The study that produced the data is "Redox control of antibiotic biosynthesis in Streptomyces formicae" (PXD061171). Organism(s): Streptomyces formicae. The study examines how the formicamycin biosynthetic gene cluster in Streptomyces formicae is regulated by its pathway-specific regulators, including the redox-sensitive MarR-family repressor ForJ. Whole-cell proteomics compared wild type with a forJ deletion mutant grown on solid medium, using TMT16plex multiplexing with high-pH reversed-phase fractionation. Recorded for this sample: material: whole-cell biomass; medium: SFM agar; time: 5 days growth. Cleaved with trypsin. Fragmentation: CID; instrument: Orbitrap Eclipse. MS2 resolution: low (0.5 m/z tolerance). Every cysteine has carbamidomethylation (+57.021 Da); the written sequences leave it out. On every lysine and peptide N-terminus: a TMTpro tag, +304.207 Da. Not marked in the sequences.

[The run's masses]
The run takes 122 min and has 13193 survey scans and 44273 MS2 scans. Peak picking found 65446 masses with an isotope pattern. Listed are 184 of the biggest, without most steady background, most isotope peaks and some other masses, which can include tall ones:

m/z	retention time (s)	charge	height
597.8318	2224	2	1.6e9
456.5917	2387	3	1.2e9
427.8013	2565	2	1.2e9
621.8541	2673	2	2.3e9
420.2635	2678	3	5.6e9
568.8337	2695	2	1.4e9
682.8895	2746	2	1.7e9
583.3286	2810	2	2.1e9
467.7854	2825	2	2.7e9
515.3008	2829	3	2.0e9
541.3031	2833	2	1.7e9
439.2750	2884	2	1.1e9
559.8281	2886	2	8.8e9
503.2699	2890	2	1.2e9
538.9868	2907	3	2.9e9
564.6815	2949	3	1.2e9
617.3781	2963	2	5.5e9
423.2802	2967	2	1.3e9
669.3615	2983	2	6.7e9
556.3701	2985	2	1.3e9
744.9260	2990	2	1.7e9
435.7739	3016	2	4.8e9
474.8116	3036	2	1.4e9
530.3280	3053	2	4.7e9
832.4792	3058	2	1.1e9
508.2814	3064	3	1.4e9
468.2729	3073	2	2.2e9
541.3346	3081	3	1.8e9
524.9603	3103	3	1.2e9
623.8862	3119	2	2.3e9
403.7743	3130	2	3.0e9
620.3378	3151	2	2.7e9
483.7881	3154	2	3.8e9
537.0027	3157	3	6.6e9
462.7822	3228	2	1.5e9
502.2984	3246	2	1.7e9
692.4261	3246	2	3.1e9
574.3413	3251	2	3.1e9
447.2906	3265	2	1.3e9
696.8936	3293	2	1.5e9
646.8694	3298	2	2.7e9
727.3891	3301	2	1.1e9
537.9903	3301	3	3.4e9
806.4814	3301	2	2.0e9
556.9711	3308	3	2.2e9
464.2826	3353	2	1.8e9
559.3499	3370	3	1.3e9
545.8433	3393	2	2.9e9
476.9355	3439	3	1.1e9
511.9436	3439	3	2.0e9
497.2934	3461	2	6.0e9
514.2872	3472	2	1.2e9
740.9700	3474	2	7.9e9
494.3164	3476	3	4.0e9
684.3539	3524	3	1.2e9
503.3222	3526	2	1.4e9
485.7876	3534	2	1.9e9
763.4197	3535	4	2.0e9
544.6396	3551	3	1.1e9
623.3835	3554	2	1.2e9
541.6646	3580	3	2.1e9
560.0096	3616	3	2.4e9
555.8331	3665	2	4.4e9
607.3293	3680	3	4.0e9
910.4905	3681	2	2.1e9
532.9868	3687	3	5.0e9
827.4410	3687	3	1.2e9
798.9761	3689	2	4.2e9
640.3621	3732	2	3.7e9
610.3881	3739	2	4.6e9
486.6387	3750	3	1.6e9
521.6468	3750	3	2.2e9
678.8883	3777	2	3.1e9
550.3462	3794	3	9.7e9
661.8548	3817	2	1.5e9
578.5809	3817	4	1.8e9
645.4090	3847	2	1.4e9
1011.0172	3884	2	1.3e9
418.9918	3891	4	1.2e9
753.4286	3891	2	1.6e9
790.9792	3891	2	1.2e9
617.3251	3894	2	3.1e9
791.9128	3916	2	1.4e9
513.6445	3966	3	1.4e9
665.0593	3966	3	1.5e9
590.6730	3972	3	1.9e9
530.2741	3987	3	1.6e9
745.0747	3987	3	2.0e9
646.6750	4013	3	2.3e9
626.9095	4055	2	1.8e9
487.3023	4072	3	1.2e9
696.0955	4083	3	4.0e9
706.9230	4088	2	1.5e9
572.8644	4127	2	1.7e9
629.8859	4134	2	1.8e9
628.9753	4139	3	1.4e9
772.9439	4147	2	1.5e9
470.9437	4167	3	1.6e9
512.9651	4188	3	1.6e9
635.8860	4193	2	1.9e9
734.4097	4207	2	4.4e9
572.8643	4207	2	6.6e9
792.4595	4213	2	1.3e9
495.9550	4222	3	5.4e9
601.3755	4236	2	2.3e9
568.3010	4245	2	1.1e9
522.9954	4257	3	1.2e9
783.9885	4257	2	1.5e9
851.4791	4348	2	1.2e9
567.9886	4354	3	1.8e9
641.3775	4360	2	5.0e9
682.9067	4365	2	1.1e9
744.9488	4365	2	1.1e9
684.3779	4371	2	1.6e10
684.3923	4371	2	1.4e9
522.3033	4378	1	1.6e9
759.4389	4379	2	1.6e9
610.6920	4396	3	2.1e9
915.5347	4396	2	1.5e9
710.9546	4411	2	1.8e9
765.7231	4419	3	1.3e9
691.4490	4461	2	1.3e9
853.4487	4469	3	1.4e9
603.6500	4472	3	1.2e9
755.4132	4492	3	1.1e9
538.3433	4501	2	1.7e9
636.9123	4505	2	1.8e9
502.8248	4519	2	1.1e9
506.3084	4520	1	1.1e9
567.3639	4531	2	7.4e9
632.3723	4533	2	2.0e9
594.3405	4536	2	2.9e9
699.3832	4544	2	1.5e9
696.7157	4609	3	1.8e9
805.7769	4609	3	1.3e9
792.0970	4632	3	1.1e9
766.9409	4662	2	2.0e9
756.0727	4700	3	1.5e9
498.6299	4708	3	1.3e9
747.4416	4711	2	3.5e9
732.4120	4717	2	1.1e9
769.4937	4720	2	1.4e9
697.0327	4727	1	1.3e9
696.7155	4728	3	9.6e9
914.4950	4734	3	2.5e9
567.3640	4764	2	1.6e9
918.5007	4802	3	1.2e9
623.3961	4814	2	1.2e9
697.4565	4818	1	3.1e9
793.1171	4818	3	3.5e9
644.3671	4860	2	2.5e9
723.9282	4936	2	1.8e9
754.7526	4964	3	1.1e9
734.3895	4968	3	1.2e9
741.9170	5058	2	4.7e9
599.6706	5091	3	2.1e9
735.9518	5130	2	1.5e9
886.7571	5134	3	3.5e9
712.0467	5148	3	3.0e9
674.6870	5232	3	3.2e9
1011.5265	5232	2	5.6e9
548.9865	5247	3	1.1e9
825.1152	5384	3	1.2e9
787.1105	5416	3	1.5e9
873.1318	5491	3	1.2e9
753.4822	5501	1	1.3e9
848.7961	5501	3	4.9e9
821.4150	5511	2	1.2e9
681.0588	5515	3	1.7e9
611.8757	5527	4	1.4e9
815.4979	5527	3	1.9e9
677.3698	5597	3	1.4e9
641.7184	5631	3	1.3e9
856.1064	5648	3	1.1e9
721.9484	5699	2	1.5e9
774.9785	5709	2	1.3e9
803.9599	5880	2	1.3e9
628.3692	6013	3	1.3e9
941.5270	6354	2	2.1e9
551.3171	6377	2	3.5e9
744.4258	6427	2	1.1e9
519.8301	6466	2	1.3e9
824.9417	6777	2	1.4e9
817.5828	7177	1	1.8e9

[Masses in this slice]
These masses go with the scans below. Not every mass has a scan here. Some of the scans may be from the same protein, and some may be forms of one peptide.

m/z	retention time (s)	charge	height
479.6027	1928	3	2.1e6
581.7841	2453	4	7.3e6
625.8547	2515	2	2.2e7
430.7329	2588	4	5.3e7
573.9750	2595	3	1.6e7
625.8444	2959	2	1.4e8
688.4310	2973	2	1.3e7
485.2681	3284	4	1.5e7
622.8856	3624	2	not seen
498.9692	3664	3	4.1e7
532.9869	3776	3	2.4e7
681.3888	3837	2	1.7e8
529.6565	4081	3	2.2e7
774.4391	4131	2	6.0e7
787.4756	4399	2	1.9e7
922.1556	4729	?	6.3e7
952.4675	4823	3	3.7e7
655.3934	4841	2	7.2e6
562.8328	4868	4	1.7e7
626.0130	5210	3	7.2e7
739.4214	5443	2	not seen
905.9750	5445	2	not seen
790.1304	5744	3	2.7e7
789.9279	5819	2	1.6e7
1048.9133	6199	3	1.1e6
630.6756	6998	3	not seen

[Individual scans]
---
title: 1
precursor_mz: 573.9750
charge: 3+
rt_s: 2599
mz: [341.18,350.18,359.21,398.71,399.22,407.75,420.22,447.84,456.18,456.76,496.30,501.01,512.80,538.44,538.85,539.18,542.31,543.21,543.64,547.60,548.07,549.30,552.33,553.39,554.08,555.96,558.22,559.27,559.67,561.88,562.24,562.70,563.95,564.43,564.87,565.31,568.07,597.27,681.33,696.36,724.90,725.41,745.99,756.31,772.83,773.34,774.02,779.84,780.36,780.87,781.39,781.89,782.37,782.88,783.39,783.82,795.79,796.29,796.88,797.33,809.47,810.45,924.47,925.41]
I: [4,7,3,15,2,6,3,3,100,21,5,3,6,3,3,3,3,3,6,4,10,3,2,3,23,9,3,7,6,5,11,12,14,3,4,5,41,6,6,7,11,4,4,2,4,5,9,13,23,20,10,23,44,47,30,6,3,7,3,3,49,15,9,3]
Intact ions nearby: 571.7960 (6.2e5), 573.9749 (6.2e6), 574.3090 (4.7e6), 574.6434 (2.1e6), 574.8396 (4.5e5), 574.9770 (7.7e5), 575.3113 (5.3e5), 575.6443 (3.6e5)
Interpretation: YGRDDLVTHSPR
Chance of being right: 99%
Protein: Beta-lactamase (KY5_5681c, A0A291QG68)
Assigned peaks: y3 at 359.21; y4 at 496.30; y5 at 597.27; y6 at 696.36; y7 at 809.47; y8 at 924.47; b4 at 796.29; b4++ at 398.71; b5++ at 456.18; b7++ at 562.70; b10++ at 724.90; precursor-H2O+++ at 568.07; y7 M+1 at 810.45; y8 M+1 at 925.41

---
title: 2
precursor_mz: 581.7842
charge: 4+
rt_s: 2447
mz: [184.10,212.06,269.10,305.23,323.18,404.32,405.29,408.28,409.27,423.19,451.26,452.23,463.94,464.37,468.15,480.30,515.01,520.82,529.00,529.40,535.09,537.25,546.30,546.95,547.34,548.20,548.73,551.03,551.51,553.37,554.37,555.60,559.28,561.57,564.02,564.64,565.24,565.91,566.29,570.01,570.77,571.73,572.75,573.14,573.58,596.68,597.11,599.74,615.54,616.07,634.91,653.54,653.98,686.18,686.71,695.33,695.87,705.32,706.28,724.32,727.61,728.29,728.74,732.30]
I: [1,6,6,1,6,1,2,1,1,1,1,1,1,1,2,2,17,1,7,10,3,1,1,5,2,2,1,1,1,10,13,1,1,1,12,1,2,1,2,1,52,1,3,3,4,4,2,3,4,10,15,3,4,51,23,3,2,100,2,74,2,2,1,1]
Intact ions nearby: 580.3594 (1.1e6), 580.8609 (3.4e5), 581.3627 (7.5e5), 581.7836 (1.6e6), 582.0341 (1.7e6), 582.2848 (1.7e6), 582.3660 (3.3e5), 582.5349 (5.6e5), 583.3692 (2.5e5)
Interpretation: unassigned

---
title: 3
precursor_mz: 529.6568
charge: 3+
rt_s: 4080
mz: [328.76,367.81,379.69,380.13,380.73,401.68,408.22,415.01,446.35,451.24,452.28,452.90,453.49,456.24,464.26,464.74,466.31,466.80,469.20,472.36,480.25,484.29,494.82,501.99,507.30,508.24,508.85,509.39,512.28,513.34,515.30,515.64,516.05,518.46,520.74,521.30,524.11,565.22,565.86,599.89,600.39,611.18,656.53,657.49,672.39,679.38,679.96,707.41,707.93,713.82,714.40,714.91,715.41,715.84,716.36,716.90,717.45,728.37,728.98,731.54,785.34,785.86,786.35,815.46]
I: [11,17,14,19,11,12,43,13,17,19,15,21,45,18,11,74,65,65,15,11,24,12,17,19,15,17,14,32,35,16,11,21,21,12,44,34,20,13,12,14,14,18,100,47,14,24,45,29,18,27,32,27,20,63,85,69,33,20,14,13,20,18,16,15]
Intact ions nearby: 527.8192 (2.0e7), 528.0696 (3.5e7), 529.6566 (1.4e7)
Interpretation: REVLEPLGLTR
Chance of being right: 90%
Protein: Beta-lactamase (KY5_4029c, A0A291QC29)
Assigned peaks: y4 at 446.35; y6++ at 328.76; b5++ at 466.31; b8++ at 599.89; b9++ or y6 at 656.53

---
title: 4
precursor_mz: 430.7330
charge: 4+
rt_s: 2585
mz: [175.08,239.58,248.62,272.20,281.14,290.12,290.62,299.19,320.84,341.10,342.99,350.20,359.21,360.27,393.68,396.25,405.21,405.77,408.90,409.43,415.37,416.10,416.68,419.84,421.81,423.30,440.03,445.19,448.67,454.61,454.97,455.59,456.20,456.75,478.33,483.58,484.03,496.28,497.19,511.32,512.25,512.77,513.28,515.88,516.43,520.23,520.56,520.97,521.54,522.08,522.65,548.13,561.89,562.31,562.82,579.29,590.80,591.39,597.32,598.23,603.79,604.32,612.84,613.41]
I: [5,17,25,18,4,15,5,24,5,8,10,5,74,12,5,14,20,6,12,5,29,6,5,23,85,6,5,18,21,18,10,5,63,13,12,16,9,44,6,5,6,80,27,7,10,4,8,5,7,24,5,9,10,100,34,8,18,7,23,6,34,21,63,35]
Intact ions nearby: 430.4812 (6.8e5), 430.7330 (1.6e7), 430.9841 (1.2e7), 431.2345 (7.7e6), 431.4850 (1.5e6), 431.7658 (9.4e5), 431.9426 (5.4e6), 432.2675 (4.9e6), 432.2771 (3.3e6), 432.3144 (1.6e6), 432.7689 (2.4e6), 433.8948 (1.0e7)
Same neutral mass as scan 1, at another charge and at about the same time. Recurring here: that scan's b5++, b7++, y3, y4 and y5.
Interpretation: YGRDDLVTHSPR
Chance of being right: 99%
Protein: Beta-lactamase (KY5_5681c, A0A291QG68)
Assigned peaks: y1 at 175.08; y2 at 272.20; y3 at 359.21; y4 at 496.28; y5 at 597.32; y7++ at 405.21; y9++ at 520.56; b5++ at 456.20; b6++ at 512.77; b7++ at 562.31; b8++ at 612.84; y5-H2O at 579.29; y3 M+1 at 360.27; y4 M+1 at 497.19

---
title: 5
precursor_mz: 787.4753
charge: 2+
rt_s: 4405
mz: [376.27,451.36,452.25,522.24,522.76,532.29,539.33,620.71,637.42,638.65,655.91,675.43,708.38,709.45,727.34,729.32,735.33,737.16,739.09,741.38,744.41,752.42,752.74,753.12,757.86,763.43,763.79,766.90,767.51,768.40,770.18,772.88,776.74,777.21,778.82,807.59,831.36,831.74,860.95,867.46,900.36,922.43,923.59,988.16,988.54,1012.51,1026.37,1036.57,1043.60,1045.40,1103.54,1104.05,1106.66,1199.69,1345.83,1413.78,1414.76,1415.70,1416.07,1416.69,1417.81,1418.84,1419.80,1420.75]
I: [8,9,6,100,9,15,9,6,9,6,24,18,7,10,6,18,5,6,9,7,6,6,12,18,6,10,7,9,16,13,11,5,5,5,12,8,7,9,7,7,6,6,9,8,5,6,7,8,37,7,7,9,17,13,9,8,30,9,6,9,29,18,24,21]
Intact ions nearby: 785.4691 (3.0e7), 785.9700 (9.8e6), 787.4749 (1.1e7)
Interpretation: AYLDVASVK
Chance of being right: 90%
Protein: Arogenate dehydrogenase (KY5_1658c, A0A291Q596)
Assigned peaks: y1 at 451.36; y3 at 637.42; y4 at 708.38; y5 at 807.59; y6 at 922.43; b1 at 376.27; b2 at 539.33; b4 at 767.51; y2-H2O at 532.29

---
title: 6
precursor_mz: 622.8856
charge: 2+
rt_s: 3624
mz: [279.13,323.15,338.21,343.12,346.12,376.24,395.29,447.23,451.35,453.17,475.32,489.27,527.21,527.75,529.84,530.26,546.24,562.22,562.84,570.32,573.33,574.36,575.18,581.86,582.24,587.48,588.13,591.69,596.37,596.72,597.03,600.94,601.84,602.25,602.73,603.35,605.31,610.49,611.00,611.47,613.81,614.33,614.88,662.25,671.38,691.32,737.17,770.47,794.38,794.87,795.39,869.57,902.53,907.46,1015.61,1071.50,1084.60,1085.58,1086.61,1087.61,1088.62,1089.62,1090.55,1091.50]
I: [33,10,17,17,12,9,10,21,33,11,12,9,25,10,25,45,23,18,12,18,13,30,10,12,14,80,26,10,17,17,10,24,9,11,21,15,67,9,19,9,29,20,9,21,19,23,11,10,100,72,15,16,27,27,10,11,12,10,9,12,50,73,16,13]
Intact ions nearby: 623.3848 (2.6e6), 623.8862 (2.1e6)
Interpretation: AVVPQITGR
Chance of being right: 30%
Protein: 4-hydroxyproline epimerase (KY5_6953c, A0A291QJT1), if the peptide is right
Assigned peaks: y7 at 770.47; y8 at 869.57; b1 at 376.24; b2 at 475.32; a2 at 447.23; a3 at 546.24; y5 or b3 at 574.36; y6 or b4 at 671.38; precursor-H2O++ at 613.81

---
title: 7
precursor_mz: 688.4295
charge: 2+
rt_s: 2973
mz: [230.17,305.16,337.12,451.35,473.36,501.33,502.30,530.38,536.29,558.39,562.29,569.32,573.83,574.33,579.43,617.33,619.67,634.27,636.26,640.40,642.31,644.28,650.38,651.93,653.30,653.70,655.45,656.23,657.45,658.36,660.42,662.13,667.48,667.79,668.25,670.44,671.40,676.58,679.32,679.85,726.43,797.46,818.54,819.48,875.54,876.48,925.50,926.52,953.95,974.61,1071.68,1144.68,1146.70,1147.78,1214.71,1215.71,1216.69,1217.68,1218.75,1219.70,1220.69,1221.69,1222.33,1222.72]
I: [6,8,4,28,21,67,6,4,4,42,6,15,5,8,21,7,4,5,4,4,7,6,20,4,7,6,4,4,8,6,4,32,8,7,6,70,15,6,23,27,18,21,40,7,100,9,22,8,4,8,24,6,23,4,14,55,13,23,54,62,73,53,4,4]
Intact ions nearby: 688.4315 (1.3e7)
Interpretation: PVGPAAQK
Chance of being right: 99%
Protein: Alpha-glucosides-binding periplasmic protein AglE (KY5_3136, A0A291Q9P4)
Assigned peaks: y1 at 451.35; y2 at 579.43; y3 at 650.38; y5 at 818.54; y6 at 875.54; y7 at 974.61; b2 at 501.33; b3 at 558.39; b4 at 655.45; b5 at 726.43; b6 at 797.46; b7 at 925.50; y2-NH3 at 562.29; a2 at 473.36; a3 at 530.38; precursor-H2O++ at 679.32; b2 M+1 at 502.30; y5 M+1 at 819.48; y6 M+1 at 876.48; b7 M+1 at 926.52

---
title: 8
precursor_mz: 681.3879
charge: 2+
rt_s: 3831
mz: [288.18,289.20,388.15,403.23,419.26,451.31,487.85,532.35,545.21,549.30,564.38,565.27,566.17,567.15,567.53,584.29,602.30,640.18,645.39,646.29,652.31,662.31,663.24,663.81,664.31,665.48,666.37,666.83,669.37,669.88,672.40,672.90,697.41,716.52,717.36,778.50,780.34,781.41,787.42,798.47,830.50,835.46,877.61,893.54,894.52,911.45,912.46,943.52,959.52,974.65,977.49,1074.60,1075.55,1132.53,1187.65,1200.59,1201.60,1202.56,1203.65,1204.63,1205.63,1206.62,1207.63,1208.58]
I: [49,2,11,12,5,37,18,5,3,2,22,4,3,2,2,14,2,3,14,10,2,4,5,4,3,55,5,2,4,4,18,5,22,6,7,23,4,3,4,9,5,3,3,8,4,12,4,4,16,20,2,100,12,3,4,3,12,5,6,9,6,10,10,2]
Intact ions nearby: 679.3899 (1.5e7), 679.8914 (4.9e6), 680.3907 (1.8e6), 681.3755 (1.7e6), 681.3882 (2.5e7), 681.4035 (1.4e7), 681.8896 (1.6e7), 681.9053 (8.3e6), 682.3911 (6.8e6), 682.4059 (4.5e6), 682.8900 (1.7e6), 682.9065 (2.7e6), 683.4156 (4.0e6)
Interpretation: NLIAAGDDIR
Chance of being right: 99%
Protein: Alpha-glucosides-binding periplasmic protein AglE (KY5_3136, A0A291Q9P4)
Assigned peaks: y2 at 288.18; y3 at 403.23; y6 at 646.29; y7 at 717.36; y8 at 830.50; y9 at 943.52; b1 at 419.26; b2 at 532.35; b3 at 645.39; b4 at 716.52; b5 at 787.42; b7 at 959.52; b8 at 1074.60; b9 at 1187.65; precursor-H2O++ at 672.40; b8 M+1 at 1075.55

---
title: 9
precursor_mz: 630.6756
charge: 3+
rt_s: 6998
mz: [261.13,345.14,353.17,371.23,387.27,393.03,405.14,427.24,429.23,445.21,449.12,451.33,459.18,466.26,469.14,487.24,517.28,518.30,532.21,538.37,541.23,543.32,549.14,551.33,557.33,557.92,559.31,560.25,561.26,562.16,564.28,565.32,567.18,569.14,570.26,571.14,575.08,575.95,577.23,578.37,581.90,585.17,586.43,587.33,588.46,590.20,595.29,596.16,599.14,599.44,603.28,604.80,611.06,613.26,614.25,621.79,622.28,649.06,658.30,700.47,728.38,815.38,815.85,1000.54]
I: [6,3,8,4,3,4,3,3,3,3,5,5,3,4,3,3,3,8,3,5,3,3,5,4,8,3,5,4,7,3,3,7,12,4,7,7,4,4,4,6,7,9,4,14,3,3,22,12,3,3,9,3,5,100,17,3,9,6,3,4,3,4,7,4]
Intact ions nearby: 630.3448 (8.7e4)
Interpretation: unidentified

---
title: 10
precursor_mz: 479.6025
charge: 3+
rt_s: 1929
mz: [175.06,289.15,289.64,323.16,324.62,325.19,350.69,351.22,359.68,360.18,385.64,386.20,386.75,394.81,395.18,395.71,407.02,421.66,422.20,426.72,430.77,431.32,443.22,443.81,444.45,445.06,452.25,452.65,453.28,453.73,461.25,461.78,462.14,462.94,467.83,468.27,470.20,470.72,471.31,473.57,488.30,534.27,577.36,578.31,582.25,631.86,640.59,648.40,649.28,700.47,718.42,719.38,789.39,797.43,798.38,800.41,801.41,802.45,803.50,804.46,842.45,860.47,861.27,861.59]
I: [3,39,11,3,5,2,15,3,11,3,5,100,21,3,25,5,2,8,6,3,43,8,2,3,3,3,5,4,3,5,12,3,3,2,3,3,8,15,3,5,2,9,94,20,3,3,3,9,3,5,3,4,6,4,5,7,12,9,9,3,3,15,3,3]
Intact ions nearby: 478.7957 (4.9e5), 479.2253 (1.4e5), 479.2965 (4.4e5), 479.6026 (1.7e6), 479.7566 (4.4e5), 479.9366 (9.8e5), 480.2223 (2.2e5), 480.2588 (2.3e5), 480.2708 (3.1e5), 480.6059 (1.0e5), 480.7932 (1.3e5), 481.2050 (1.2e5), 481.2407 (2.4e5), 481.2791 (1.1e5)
Interpretation: TAGPSAAPPAHR
Chance of being right: 99%
Protein: Aminotransferase, DegT family (KY5_6967c, A0A291QKK9)
Assigned peaks: y1 at 175.06; y5 at 577.36; y5++ at 289.15; y6 at 648.40; y7 at 719.38; y9++ at 452.25; b3 at 534.27; b5 at 718.42; b6 at 789.39; b7 at 860.47; b7++ at 430.77; b11++ at 631.86; b6-H2O++ at 386.20; b7-H2O at 842.45; b7-H2O++ at 421.66; b8-H2O++ or b8-NH3++ at 470.72; y5 M+1 at 578.31; y6 M+1 at 649.28

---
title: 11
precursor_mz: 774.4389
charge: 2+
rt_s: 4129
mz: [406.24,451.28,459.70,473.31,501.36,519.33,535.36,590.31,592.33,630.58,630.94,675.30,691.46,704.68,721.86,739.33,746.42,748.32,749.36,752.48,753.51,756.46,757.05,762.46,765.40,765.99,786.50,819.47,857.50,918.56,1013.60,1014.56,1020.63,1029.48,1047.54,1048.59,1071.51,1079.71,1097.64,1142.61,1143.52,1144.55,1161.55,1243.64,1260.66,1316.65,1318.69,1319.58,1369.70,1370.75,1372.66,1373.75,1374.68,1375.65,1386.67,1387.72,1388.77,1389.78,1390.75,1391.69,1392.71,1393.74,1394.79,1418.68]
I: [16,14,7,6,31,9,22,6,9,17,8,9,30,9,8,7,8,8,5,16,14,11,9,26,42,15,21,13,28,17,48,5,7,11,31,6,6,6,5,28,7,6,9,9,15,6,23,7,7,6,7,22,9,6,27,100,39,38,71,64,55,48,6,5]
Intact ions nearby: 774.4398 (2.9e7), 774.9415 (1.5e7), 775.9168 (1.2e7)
Interpretation: TEGVAGVENVLR
Chance of being right: 99%
Protein: Arogenate dehydrogenase (KY5_1658c, A0A291Q596)
Assigned peaks: y4 at 501.36; y5 at 630.58; y7 at 786.50; y8 at 857.50; y10 at 1013.60; y11 at 1142.61; b1 at 406.24; b2 at 535.36; b3 at 592.33; b4 at 691.46; b5 at 762.46; b6 at 819.47; b7 at 918.56; b8 at 1047.54; b9 at 1161.55; b10 at 1260.66; b11 at 1373.75; b8-H2O at 1029.48; b10-NH3 at 1243.64; precursor-H2O++ at 765.40; y10 M+1 at 1014.56; b8 M+1 at 1048.59; y11 M+1 at 1143.52; b11 M+1 at 1374.68

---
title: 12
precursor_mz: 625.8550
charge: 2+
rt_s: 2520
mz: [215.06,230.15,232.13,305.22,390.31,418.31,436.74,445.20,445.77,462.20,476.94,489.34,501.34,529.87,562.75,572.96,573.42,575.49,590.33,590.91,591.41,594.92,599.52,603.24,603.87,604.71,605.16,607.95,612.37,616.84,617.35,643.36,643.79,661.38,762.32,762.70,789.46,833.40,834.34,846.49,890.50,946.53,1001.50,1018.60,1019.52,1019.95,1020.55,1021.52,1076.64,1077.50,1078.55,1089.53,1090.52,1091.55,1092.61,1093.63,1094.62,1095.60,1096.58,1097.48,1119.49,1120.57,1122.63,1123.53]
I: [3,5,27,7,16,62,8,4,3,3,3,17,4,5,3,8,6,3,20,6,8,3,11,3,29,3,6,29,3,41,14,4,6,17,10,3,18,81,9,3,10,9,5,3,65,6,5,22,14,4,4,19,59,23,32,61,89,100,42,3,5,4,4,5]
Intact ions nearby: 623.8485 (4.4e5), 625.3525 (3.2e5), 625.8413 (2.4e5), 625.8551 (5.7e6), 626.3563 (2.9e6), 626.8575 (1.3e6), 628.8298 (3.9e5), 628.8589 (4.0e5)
Interpretation: IATAQTEGR
Chance of being right: 99%
Protein: Beta-lactamase (KY5_4029c, A0A291QC29)
Assigned peaks: y2 at 232.13; y4 at 462.20; y7 at 762.32; y8 at 833.40; b1 at 418.31; b2 at 489.34; b5 at 789.46; b6 at 890.50; b7 at 1019.52; b8 at 1076.64; y2-NH3 at 215.06; y4-NH3 at 445.20; b7-H2O at 1001.50; a1 at 390.31; y5 or b3 at 590.33; b4 or y6 at 661.38; precursor-H2O++ at 616.84; y8 M+1 at 834.34; b8 M+1 at 1077.50

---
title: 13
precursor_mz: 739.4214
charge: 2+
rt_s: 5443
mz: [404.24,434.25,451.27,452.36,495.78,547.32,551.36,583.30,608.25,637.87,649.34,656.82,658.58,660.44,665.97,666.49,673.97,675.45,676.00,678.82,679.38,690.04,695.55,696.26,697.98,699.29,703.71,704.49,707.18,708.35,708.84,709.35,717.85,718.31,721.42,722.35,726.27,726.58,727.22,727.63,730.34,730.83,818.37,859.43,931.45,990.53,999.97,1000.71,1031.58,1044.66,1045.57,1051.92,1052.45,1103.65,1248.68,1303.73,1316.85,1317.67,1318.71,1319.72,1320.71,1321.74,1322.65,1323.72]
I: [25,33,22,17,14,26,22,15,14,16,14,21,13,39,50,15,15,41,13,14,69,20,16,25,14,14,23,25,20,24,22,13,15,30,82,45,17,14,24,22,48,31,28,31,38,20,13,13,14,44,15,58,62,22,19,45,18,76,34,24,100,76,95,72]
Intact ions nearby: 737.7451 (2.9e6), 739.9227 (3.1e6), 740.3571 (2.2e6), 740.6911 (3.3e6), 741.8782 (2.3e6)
Interpretation: ELLAQMLAER
Chance of being right: 99%
Protein: Putative two-component system response regulator (KY5_7698c, A0A291QMH9)
Assigned peaks: y7 at 818.37; y8 at 931.45; y9 at 1044.66; b1 at 434.25; b2 at 547.32; b3 at 660.44; b5 at 859.43; b6 at 990.53; b7 at 1103.65; b9 at 1303.73; precursor-H2O++ at 730.34; y9 M+1 at 1045.57

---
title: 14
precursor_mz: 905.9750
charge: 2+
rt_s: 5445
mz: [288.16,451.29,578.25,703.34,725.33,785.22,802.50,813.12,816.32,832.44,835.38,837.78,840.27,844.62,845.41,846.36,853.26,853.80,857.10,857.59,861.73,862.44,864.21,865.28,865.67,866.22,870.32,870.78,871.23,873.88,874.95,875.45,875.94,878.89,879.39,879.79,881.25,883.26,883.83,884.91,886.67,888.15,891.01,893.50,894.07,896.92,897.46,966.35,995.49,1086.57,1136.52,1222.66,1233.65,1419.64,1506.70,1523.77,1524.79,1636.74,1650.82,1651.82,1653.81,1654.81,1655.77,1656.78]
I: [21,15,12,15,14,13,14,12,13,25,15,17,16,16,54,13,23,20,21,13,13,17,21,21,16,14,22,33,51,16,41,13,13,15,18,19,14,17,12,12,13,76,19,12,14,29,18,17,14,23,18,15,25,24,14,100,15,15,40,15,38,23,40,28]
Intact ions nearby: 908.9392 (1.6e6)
Interpretation: SWFGNVLNGEDLR
Chance of being right: 99%
Protein: Mini-circle protein (KY5_4672, A0A291QD27)
Assigned peaks: y2 at 288.16; y6 at 703.34; y7 at 816.32; y10 at 1086.57; y11 at 1233.65; y12 at 1419.64; b2 at 578.25; b3 at 725.33; b6 at 995.49; b8 at 1222.66; b11 at 1523.77; b12 at 1636.74; b5-NH3 at 879.39; b11-NH3 at 1506.70; precursor-H2O++ at 896.92; b11 M+1 at 1524.79

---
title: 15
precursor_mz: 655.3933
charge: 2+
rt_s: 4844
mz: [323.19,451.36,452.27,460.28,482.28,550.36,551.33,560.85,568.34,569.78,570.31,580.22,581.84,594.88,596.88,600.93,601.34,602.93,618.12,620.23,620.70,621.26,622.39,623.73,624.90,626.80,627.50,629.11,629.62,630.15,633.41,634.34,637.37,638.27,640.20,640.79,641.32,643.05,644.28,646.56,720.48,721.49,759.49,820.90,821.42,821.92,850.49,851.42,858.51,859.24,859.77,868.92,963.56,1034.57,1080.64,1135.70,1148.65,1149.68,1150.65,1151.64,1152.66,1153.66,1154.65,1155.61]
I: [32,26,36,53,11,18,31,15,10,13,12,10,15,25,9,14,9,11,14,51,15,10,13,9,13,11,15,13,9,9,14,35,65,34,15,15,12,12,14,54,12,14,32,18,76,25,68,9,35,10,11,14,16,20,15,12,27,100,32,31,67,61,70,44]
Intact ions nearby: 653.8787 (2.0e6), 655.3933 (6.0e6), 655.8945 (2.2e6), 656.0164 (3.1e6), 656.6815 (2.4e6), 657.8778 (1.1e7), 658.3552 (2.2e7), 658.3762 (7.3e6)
Interpretation: FVVAELATR
Chance of being right: 99%
Protein: INTEGRAL MEMBRANE PROTEIN (Rhomboid family) (KY5_0056, A0A291Q0Q1)
Assigned peaks: y4 at 460.28; y7 at 759.49; y8 at 858.51; b1 at 452.27; b2 at 551.33; b4 at 721.49; b5 at 850.49; b6 at 963.56; b7 at 1034.57; b8 at 1135.70; a3 at 622.39; precursor-H2O++ at 646.56; b5 M+1 at 851.42

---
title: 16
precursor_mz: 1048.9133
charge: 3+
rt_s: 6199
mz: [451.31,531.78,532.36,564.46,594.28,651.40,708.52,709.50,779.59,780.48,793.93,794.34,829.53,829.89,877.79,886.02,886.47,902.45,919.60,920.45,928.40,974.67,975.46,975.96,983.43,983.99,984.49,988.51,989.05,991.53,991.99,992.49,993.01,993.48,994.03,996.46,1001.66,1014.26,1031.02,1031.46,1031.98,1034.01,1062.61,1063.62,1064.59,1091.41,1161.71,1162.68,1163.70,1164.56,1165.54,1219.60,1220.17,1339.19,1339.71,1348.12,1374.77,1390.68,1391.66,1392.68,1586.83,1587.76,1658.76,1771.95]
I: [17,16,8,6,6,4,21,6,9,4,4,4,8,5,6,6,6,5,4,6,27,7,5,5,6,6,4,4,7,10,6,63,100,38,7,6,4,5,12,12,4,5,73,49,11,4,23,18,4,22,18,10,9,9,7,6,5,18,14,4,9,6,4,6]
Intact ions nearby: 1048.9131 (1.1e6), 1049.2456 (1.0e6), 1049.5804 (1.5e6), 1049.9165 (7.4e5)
Interpretation: AVGDDTGPFPEPVALNVVPWAGSLK
Chance of being right: 99%
Protein: Aspartate-semialdehyde dehydrogenase (asd, A0A291QCR7)
Assigned peaks: y1 at 451.31; y2 at 564.46; y3 at 651.40; y4 at 708.52; y5 at 779.59; y7 at 1062.61; y7++ at 531.78; y8 at 1161.71; y10 at 1374.77; y16++ at 991.53; b3 at 532.36; b7 at 920.45; b9 at 1164.56; b11 at 1390.68; b13 at 1586.83; b13++ at 793.93; b15++ at 886.02; b17++ at 993.01; b21++ at 1219.60; b7-H2O at 902.45; y13++ or b14++ at 829.53; b24-H2O++ or b24-NH3++ at 1339.19; y4 M+1 at 709.50; y5 M+1 at 780.48; y7 M+1 at 1063.62; y8 M+1 at 1162.68; b9 M+1 at 1165.54; b11 M+1 at 1391.66; b13 M+1 at 1587.76

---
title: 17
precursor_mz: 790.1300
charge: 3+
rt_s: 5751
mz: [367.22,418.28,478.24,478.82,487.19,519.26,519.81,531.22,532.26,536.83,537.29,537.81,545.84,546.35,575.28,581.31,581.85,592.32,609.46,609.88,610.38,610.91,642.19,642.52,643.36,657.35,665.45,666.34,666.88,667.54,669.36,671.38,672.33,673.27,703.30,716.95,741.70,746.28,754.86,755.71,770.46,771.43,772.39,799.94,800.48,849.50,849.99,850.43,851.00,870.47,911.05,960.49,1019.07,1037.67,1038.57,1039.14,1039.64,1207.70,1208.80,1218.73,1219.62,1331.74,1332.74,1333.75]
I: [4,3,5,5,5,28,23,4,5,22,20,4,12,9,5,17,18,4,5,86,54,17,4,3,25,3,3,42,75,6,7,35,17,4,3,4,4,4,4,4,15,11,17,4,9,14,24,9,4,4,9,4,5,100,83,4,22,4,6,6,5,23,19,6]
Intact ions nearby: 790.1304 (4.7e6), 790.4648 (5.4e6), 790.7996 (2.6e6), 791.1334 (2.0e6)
Interpretation: LIEETTVAGLPAVVPQITGR
Chance of being right: 90%
Protein: 4-hydroxyproline epimerase (KY5_6953c, A0A291QJT1)
Assigned peaks: y6 at 671.38; y7 at 770.46; y10 at 1037.67; y10++ at 519.26; y12 at 1207.70; b1 at 418.28; b2 at 531.22; b7++ at 545.84; b8++ at 581.31; b9 at 1218.73; b9++ at 609.88; b10 at 1331.74; b10++ at 666.88; b13++ at 799.94; b14++ at 849.99; y6 M+1 at 672.33; y10 M+1 at 1038.57; b9 M+1 at 1219.62; b10 M+1 at 1332.74

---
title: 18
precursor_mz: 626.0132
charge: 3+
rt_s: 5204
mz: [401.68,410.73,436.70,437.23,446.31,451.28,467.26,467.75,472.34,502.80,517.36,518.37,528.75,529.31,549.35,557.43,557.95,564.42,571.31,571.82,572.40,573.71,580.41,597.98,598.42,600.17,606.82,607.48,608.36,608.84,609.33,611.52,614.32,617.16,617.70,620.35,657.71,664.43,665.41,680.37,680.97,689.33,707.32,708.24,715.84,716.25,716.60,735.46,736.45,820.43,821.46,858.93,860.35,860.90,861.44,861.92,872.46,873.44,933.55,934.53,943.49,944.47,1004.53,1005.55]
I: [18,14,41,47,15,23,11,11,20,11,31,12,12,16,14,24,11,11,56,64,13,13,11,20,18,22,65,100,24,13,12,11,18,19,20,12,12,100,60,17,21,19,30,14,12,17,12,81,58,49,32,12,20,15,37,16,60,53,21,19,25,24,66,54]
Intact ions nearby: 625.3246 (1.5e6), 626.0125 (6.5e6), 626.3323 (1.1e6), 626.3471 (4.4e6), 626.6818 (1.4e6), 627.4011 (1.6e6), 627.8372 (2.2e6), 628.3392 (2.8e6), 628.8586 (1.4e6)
Interpretation: DEGTLLAHAFALTGR
Chance of being right: 99%
Protein: Aminotransferase, DegT family (KY5_6967c, A0A291QKK9)
Assigned peaks: y4 at 446.31; y5 at 517.36; y7 at 735.46; y8 at 872.46; y8++ at 437.23; y9 at 943.49; y9++ at 472.34; y10++ at 528.75; b2 at 549.35; b4 at 707.32; b5 at 820.43; b6 at 933.55; b7 at 1004.53; b7++ at 502.80; b8++ at 571.31; b9++ at 606.82; b10++ at 680.37; b11++ at 715.84; b4-H2O at 689.33; b9-H2O++ at 597.98; y6 or y13++ at 664.43; precursor-H2O+++ at 620.35; y5 M+1 at 518.37; b4 M+1 at 708.24; b5 M+1 at 821.46; b7 M+1 at 1005.55

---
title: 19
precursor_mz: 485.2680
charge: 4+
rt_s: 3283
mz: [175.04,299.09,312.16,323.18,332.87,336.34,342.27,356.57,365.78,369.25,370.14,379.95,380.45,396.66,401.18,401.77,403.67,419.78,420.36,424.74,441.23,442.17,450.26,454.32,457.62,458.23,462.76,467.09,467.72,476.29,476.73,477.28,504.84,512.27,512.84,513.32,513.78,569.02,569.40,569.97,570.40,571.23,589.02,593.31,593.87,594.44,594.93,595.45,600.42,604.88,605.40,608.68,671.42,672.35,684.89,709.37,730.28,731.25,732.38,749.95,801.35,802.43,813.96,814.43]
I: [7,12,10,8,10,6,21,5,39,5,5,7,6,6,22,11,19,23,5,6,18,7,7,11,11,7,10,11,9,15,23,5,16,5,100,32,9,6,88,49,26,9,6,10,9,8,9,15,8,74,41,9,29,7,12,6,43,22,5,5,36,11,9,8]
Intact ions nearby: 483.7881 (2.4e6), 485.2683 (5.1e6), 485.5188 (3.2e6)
Interpretation: KTWLACEEHR
Chance of being right: 99%
Protein: Acetone carboxylase (KY5_1726, A0A291Q5N7)
Assigned peaks: y1 at 175.04; y2 at 312.16; y3 at 441.23; y5 at 730.28; y5++ at 365.78; y6 at 801.35; y6++ at 401.18; y7++ at 457.62; b1++ at 369.25; b2++ at 419.78; b3++ at 512.84; b4++ at 569.40; b5++ at 604.88; b6++ at 684.89; b8++ at 813.96; y3 M+1 at 442.17; y5 M+1 at 731.25; y6 M+1 at 802.43

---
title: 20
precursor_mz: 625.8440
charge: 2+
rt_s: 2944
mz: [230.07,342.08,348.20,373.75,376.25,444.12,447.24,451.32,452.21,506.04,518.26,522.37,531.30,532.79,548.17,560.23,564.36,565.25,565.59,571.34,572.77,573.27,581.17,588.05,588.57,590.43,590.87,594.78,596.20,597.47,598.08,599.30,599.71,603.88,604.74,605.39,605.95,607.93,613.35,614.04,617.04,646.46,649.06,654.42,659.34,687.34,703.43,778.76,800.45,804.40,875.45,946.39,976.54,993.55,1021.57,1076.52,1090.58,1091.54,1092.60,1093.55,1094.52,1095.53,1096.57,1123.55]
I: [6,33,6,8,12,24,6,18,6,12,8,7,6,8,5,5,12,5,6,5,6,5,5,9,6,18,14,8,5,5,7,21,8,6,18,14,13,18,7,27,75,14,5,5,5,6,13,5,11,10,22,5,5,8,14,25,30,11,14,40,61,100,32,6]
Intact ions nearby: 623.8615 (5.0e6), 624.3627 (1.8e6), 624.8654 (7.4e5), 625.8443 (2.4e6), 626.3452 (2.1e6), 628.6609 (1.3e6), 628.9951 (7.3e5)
Interpretation: AAAQGPFER
Chance of being right: 99%
Protein: Aminotransferase, DegT family (KY5_6967c, A0A291QKK9)
Assigned peaks: y3 at 451.32; y5 at 605.39; y7 at 804.40; y8 at 875.45; b1 at 376.25; b2 at 447.24; b3 at 518.26; b4 at 646.46; b5 at 703.43; b6 at 800.45; b8 at 1076.52; y4-NH3 at 531.30; a1 at 348.20; precursor-H2O++ at 617.04; y3 M+1 at 452.21

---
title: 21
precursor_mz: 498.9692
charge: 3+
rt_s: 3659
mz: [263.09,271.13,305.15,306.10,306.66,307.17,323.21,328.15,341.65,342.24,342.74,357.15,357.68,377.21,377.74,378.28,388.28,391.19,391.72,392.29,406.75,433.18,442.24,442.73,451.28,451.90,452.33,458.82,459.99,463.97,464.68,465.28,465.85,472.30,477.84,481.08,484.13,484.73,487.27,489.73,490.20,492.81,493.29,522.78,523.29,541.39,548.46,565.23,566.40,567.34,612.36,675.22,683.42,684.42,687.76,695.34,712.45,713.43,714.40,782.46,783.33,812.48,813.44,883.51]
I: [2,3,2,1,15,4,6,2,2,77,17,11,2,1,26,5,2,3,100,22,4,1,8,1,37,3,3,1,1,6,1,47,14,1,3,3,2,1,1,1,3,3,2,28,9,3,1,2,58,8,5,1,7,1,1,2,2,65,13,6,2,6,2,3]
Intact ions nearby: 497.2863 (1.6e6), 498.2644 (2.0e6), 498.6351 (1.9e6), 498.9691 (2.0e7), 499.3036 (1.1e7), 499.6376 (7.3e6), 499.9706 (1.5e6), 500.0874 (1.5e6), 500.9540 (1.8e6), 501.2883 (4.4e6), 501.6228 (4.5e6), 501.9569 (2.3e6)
Interpretation: HVAAVFDK
Chance of being right: 99%
Protein: Putative two-component system response regulator (KY5_7698c, A0A291QMH9)
Assigned peaks: y1 at 451.28; y2 at 566.40; y3 at 713.43; y3++ at 357.15; y4 at 812.48; y4++ at 406.75; y5 at 883.51; y6++ at 477.84; b2 at 541.39; b2++ at 271.13; b3 at 612.36; b3++ at 306.66; b4 at 683.42; b4++ at 342.24; b5 at 782.46; b5++ at 391.72; b6++ at 465.28; b7++ at 522.78; y3-H2O at 695.34; y2 M+1 at 567.34; b4 M+1 at 684.42; y3 M+1 at 714.40; b5 M+1 at 783.33; y4 M+1 at 813.44

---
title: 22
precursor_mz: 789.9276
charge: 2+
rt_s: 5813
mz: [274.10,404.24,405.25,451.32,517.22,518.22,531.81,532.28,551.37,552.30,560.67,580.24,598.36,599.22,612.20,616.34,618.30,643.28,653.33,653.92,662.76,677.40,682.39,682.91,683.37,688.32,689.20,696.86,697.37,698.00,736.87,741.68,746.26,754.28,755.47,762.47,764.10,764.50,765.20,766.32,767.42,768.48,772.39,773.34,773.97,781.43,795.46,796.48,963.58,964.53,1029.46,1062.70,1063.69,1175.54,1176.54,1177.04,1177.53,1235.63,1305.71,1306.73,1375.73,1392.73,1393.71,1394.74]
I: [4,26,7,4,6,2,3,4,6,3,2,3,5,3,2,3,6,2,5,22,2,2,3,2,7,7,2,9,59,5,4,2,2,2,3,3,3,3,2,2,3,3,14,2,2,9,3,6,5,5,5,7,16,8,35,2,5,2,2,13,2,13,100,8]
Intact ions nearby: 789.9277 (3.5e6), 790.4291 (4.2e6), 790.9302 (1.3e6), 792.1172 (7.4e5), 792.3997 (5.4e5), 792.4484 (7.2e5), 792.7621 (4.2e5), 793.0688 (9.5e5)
Interpretation: VFPFPAVGDASPA
Chance of being right: 90%
Protein: Alpha-glucosides-binding periplasmic protein AglE (KY5_3136, A0A291Q9P4)
Assigned peaks: y3 at 274.10; y6 at 517.22; y7 at 616.34; y12 at 1175.54; b1 at 404.24; b2 at 551.37; b4 at 795.46; b6 at 963.58; b7 at 1062.70; b10 at 1305.71; b11 at 1392.73; y7-H2O at 598.36; y9-H2O at 766.32; a4 at 767.42; b1 M+1 at 405.25; y6 M+1 at 518.22

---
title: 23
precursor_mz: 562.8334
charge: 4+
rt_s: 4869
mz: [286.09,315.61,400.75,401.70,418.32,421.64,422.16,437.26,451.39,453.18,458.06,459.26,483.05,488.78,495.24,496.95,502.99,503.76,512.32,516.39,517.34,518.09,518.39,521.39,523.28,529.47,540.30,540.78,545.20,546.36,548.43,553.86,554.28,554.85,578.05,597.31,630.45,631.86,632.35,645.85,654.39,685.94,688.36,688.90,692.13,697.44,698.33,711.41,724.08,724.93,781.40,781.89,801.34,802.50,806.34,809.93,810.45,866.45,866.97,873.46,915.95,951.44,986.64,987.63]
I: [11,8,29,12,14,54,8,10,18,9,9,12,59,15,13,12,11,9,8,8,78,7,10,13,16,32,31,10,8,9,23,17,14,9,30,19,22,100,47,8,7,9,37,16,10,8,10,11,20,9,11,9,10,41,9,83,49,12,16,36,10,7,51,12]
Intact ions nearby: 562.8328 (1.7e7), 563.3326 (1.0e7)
Interpretation: LVIGDALHPLDRDQLIR
Chance of being right: 99%
Protein: Beta-lactamase (KY5_5681c, A0A291QG68)
Assigned peaks: y4 at 529.47; y6++ at 400.75; y10++ at 631.86; y10+++ at 421.64; y11++ at 688.36; y12++ at 724.08; y12+++ at 483.05; y13++ at 781.40; y14++ at 809.93; y14+++ at 540.30; y15++ at 866.97; y15+++ at 578.05; b1 at 418.32; b2 at 517.34; b3 at 630.45; b5 at 802.50; b6 at 873.46; b7 at 986.64; b15+++ at 654.39; y4-NH3 at 512.32; b7 M+1 at 987.63

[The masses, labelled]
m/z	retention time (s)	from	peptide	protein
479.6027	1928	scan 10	TAGPSAAPPAHR	Aminotransferase, DegT family (A0A291QKK9)
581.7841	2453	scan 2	no label	-
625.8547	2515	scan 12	IATAQTEGR	Beta-lactamase (A0A291QC29)
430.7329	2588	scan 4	YGRDDLVTHSPR	Beta-lactamase (A0A291QG68)
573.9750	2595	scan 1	YGRDDLVTHSPR	Beta-lactamase (A0A291QG68)
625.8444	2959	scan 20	AAAQGPFER	Aminotransferase, DegT family (A0A291QKK9)
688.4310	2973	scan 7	PVGPAAQK	Alpha-glucosides-binding periplasmic protein AglE (A0A291Q9P4)
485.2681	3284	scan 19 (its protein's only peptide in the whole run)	KTWLACEEHR	Acetone carboxylase (A0A291Q5N7) (rests on one peptide)
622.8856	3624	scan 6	AVVPQITGR (only a guess)	4-hydroxyproline epimerase (A0A291QJT1), if the peptide is right
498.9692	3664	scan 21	HVAAVFDK	Putative two-component system response regulator (A0A291QMH9)
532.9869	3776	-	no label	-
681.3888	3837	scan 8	NLIAAGDDIR	Alpha-glucosides-binding periplasmic protein AglE (A0A291Q9P4)
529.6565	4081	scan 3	REVLEPLGLTR	Beta-lactamase (A0A291QC29)
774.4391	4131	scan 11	TEGVAGVENVLR	Arogenate dehydrogenase (A0A291Q596)
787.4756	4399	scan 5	AYLDVASVK	Arogenate dehydrogenase (A0A291Q596)
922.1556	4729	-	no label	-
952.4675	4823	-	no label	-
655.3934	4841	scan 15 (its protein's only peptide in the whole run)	FVVAELATR	INTEGRAL MEMBRANE PROTEIN (Rhomboid family) (A0A291Q0Q1) (rests on one peptide)
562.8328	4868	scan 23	LVIGDALHPLDRDQLIR	Beta-lactamase (A0A291QG68)
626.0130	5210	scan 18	DEGTLLAHAFALTGR	Aminotransferase, DegT family (A0A291QKK9)
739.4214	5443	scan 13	ELLAQMLAER	Putative two-component system response regulator (A0A291QMH9)
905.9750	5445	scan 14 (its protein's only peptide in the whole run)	SWFGNVLNGEDLR	Mini-circle protein (A0A291QD27) (rests on one peptide)
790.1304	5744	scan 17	LIEETTVAGLPAVVPQITGR	4-hydroxyproline epimerase (A0A291QJT1)
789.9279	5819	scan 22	VFPFPAVGDASPA	Alpha-glucosides-binding periplasmic protein AglE (A0A291Q9P4)
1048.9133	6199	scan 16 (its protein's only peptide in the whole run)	AVGDDTGPFPEPVALNVVPWAGSLK	asd (rests on one peptide)
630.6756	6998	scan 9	no label	-

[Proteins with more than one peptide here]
- Scans 1, 4 and 23: 2 peptides of Beta-lactamase (KY5_5681c, A0A291QG68). These scans cover residues 110-121 and 206-222 of its 302 residues.
- Scans 3 and 12: 2 peptides of Beta-lactamase (KY5_4029c, A0A291QC29). These scans cover residues 20-28 and 180-190 of its 459 residues.
- Scans 5 and 11: 2 peptides of Arogenate dehydrogenase (KY5_1658c, A0A291Q596). These scans cover residues 82-90 and 261-272 of its 361 residues.
- Scans 7, 8 and 22: 3 peptides of Alpha-glucosides-binding periplasmic protein AglE (KY5_3136, A0A291Q9P4). These scans cover residues 142-149, 331-343 and 404-413 of its 463 residues.
- Scans 10, 18 and 20: 3 peptides of Aminotransferase, DegT family (KY5_6967c, A0A291QKK9). These scans cover residues 19-30, 152-166 and 671-679 of its 713 residues.
- Scans 13 and 21: 2 peptides of Putative two-component system response regulator (KY5_7698c, A0A291QMH9). These scans cover residues 28-37 and 199-206 of its 228 residues.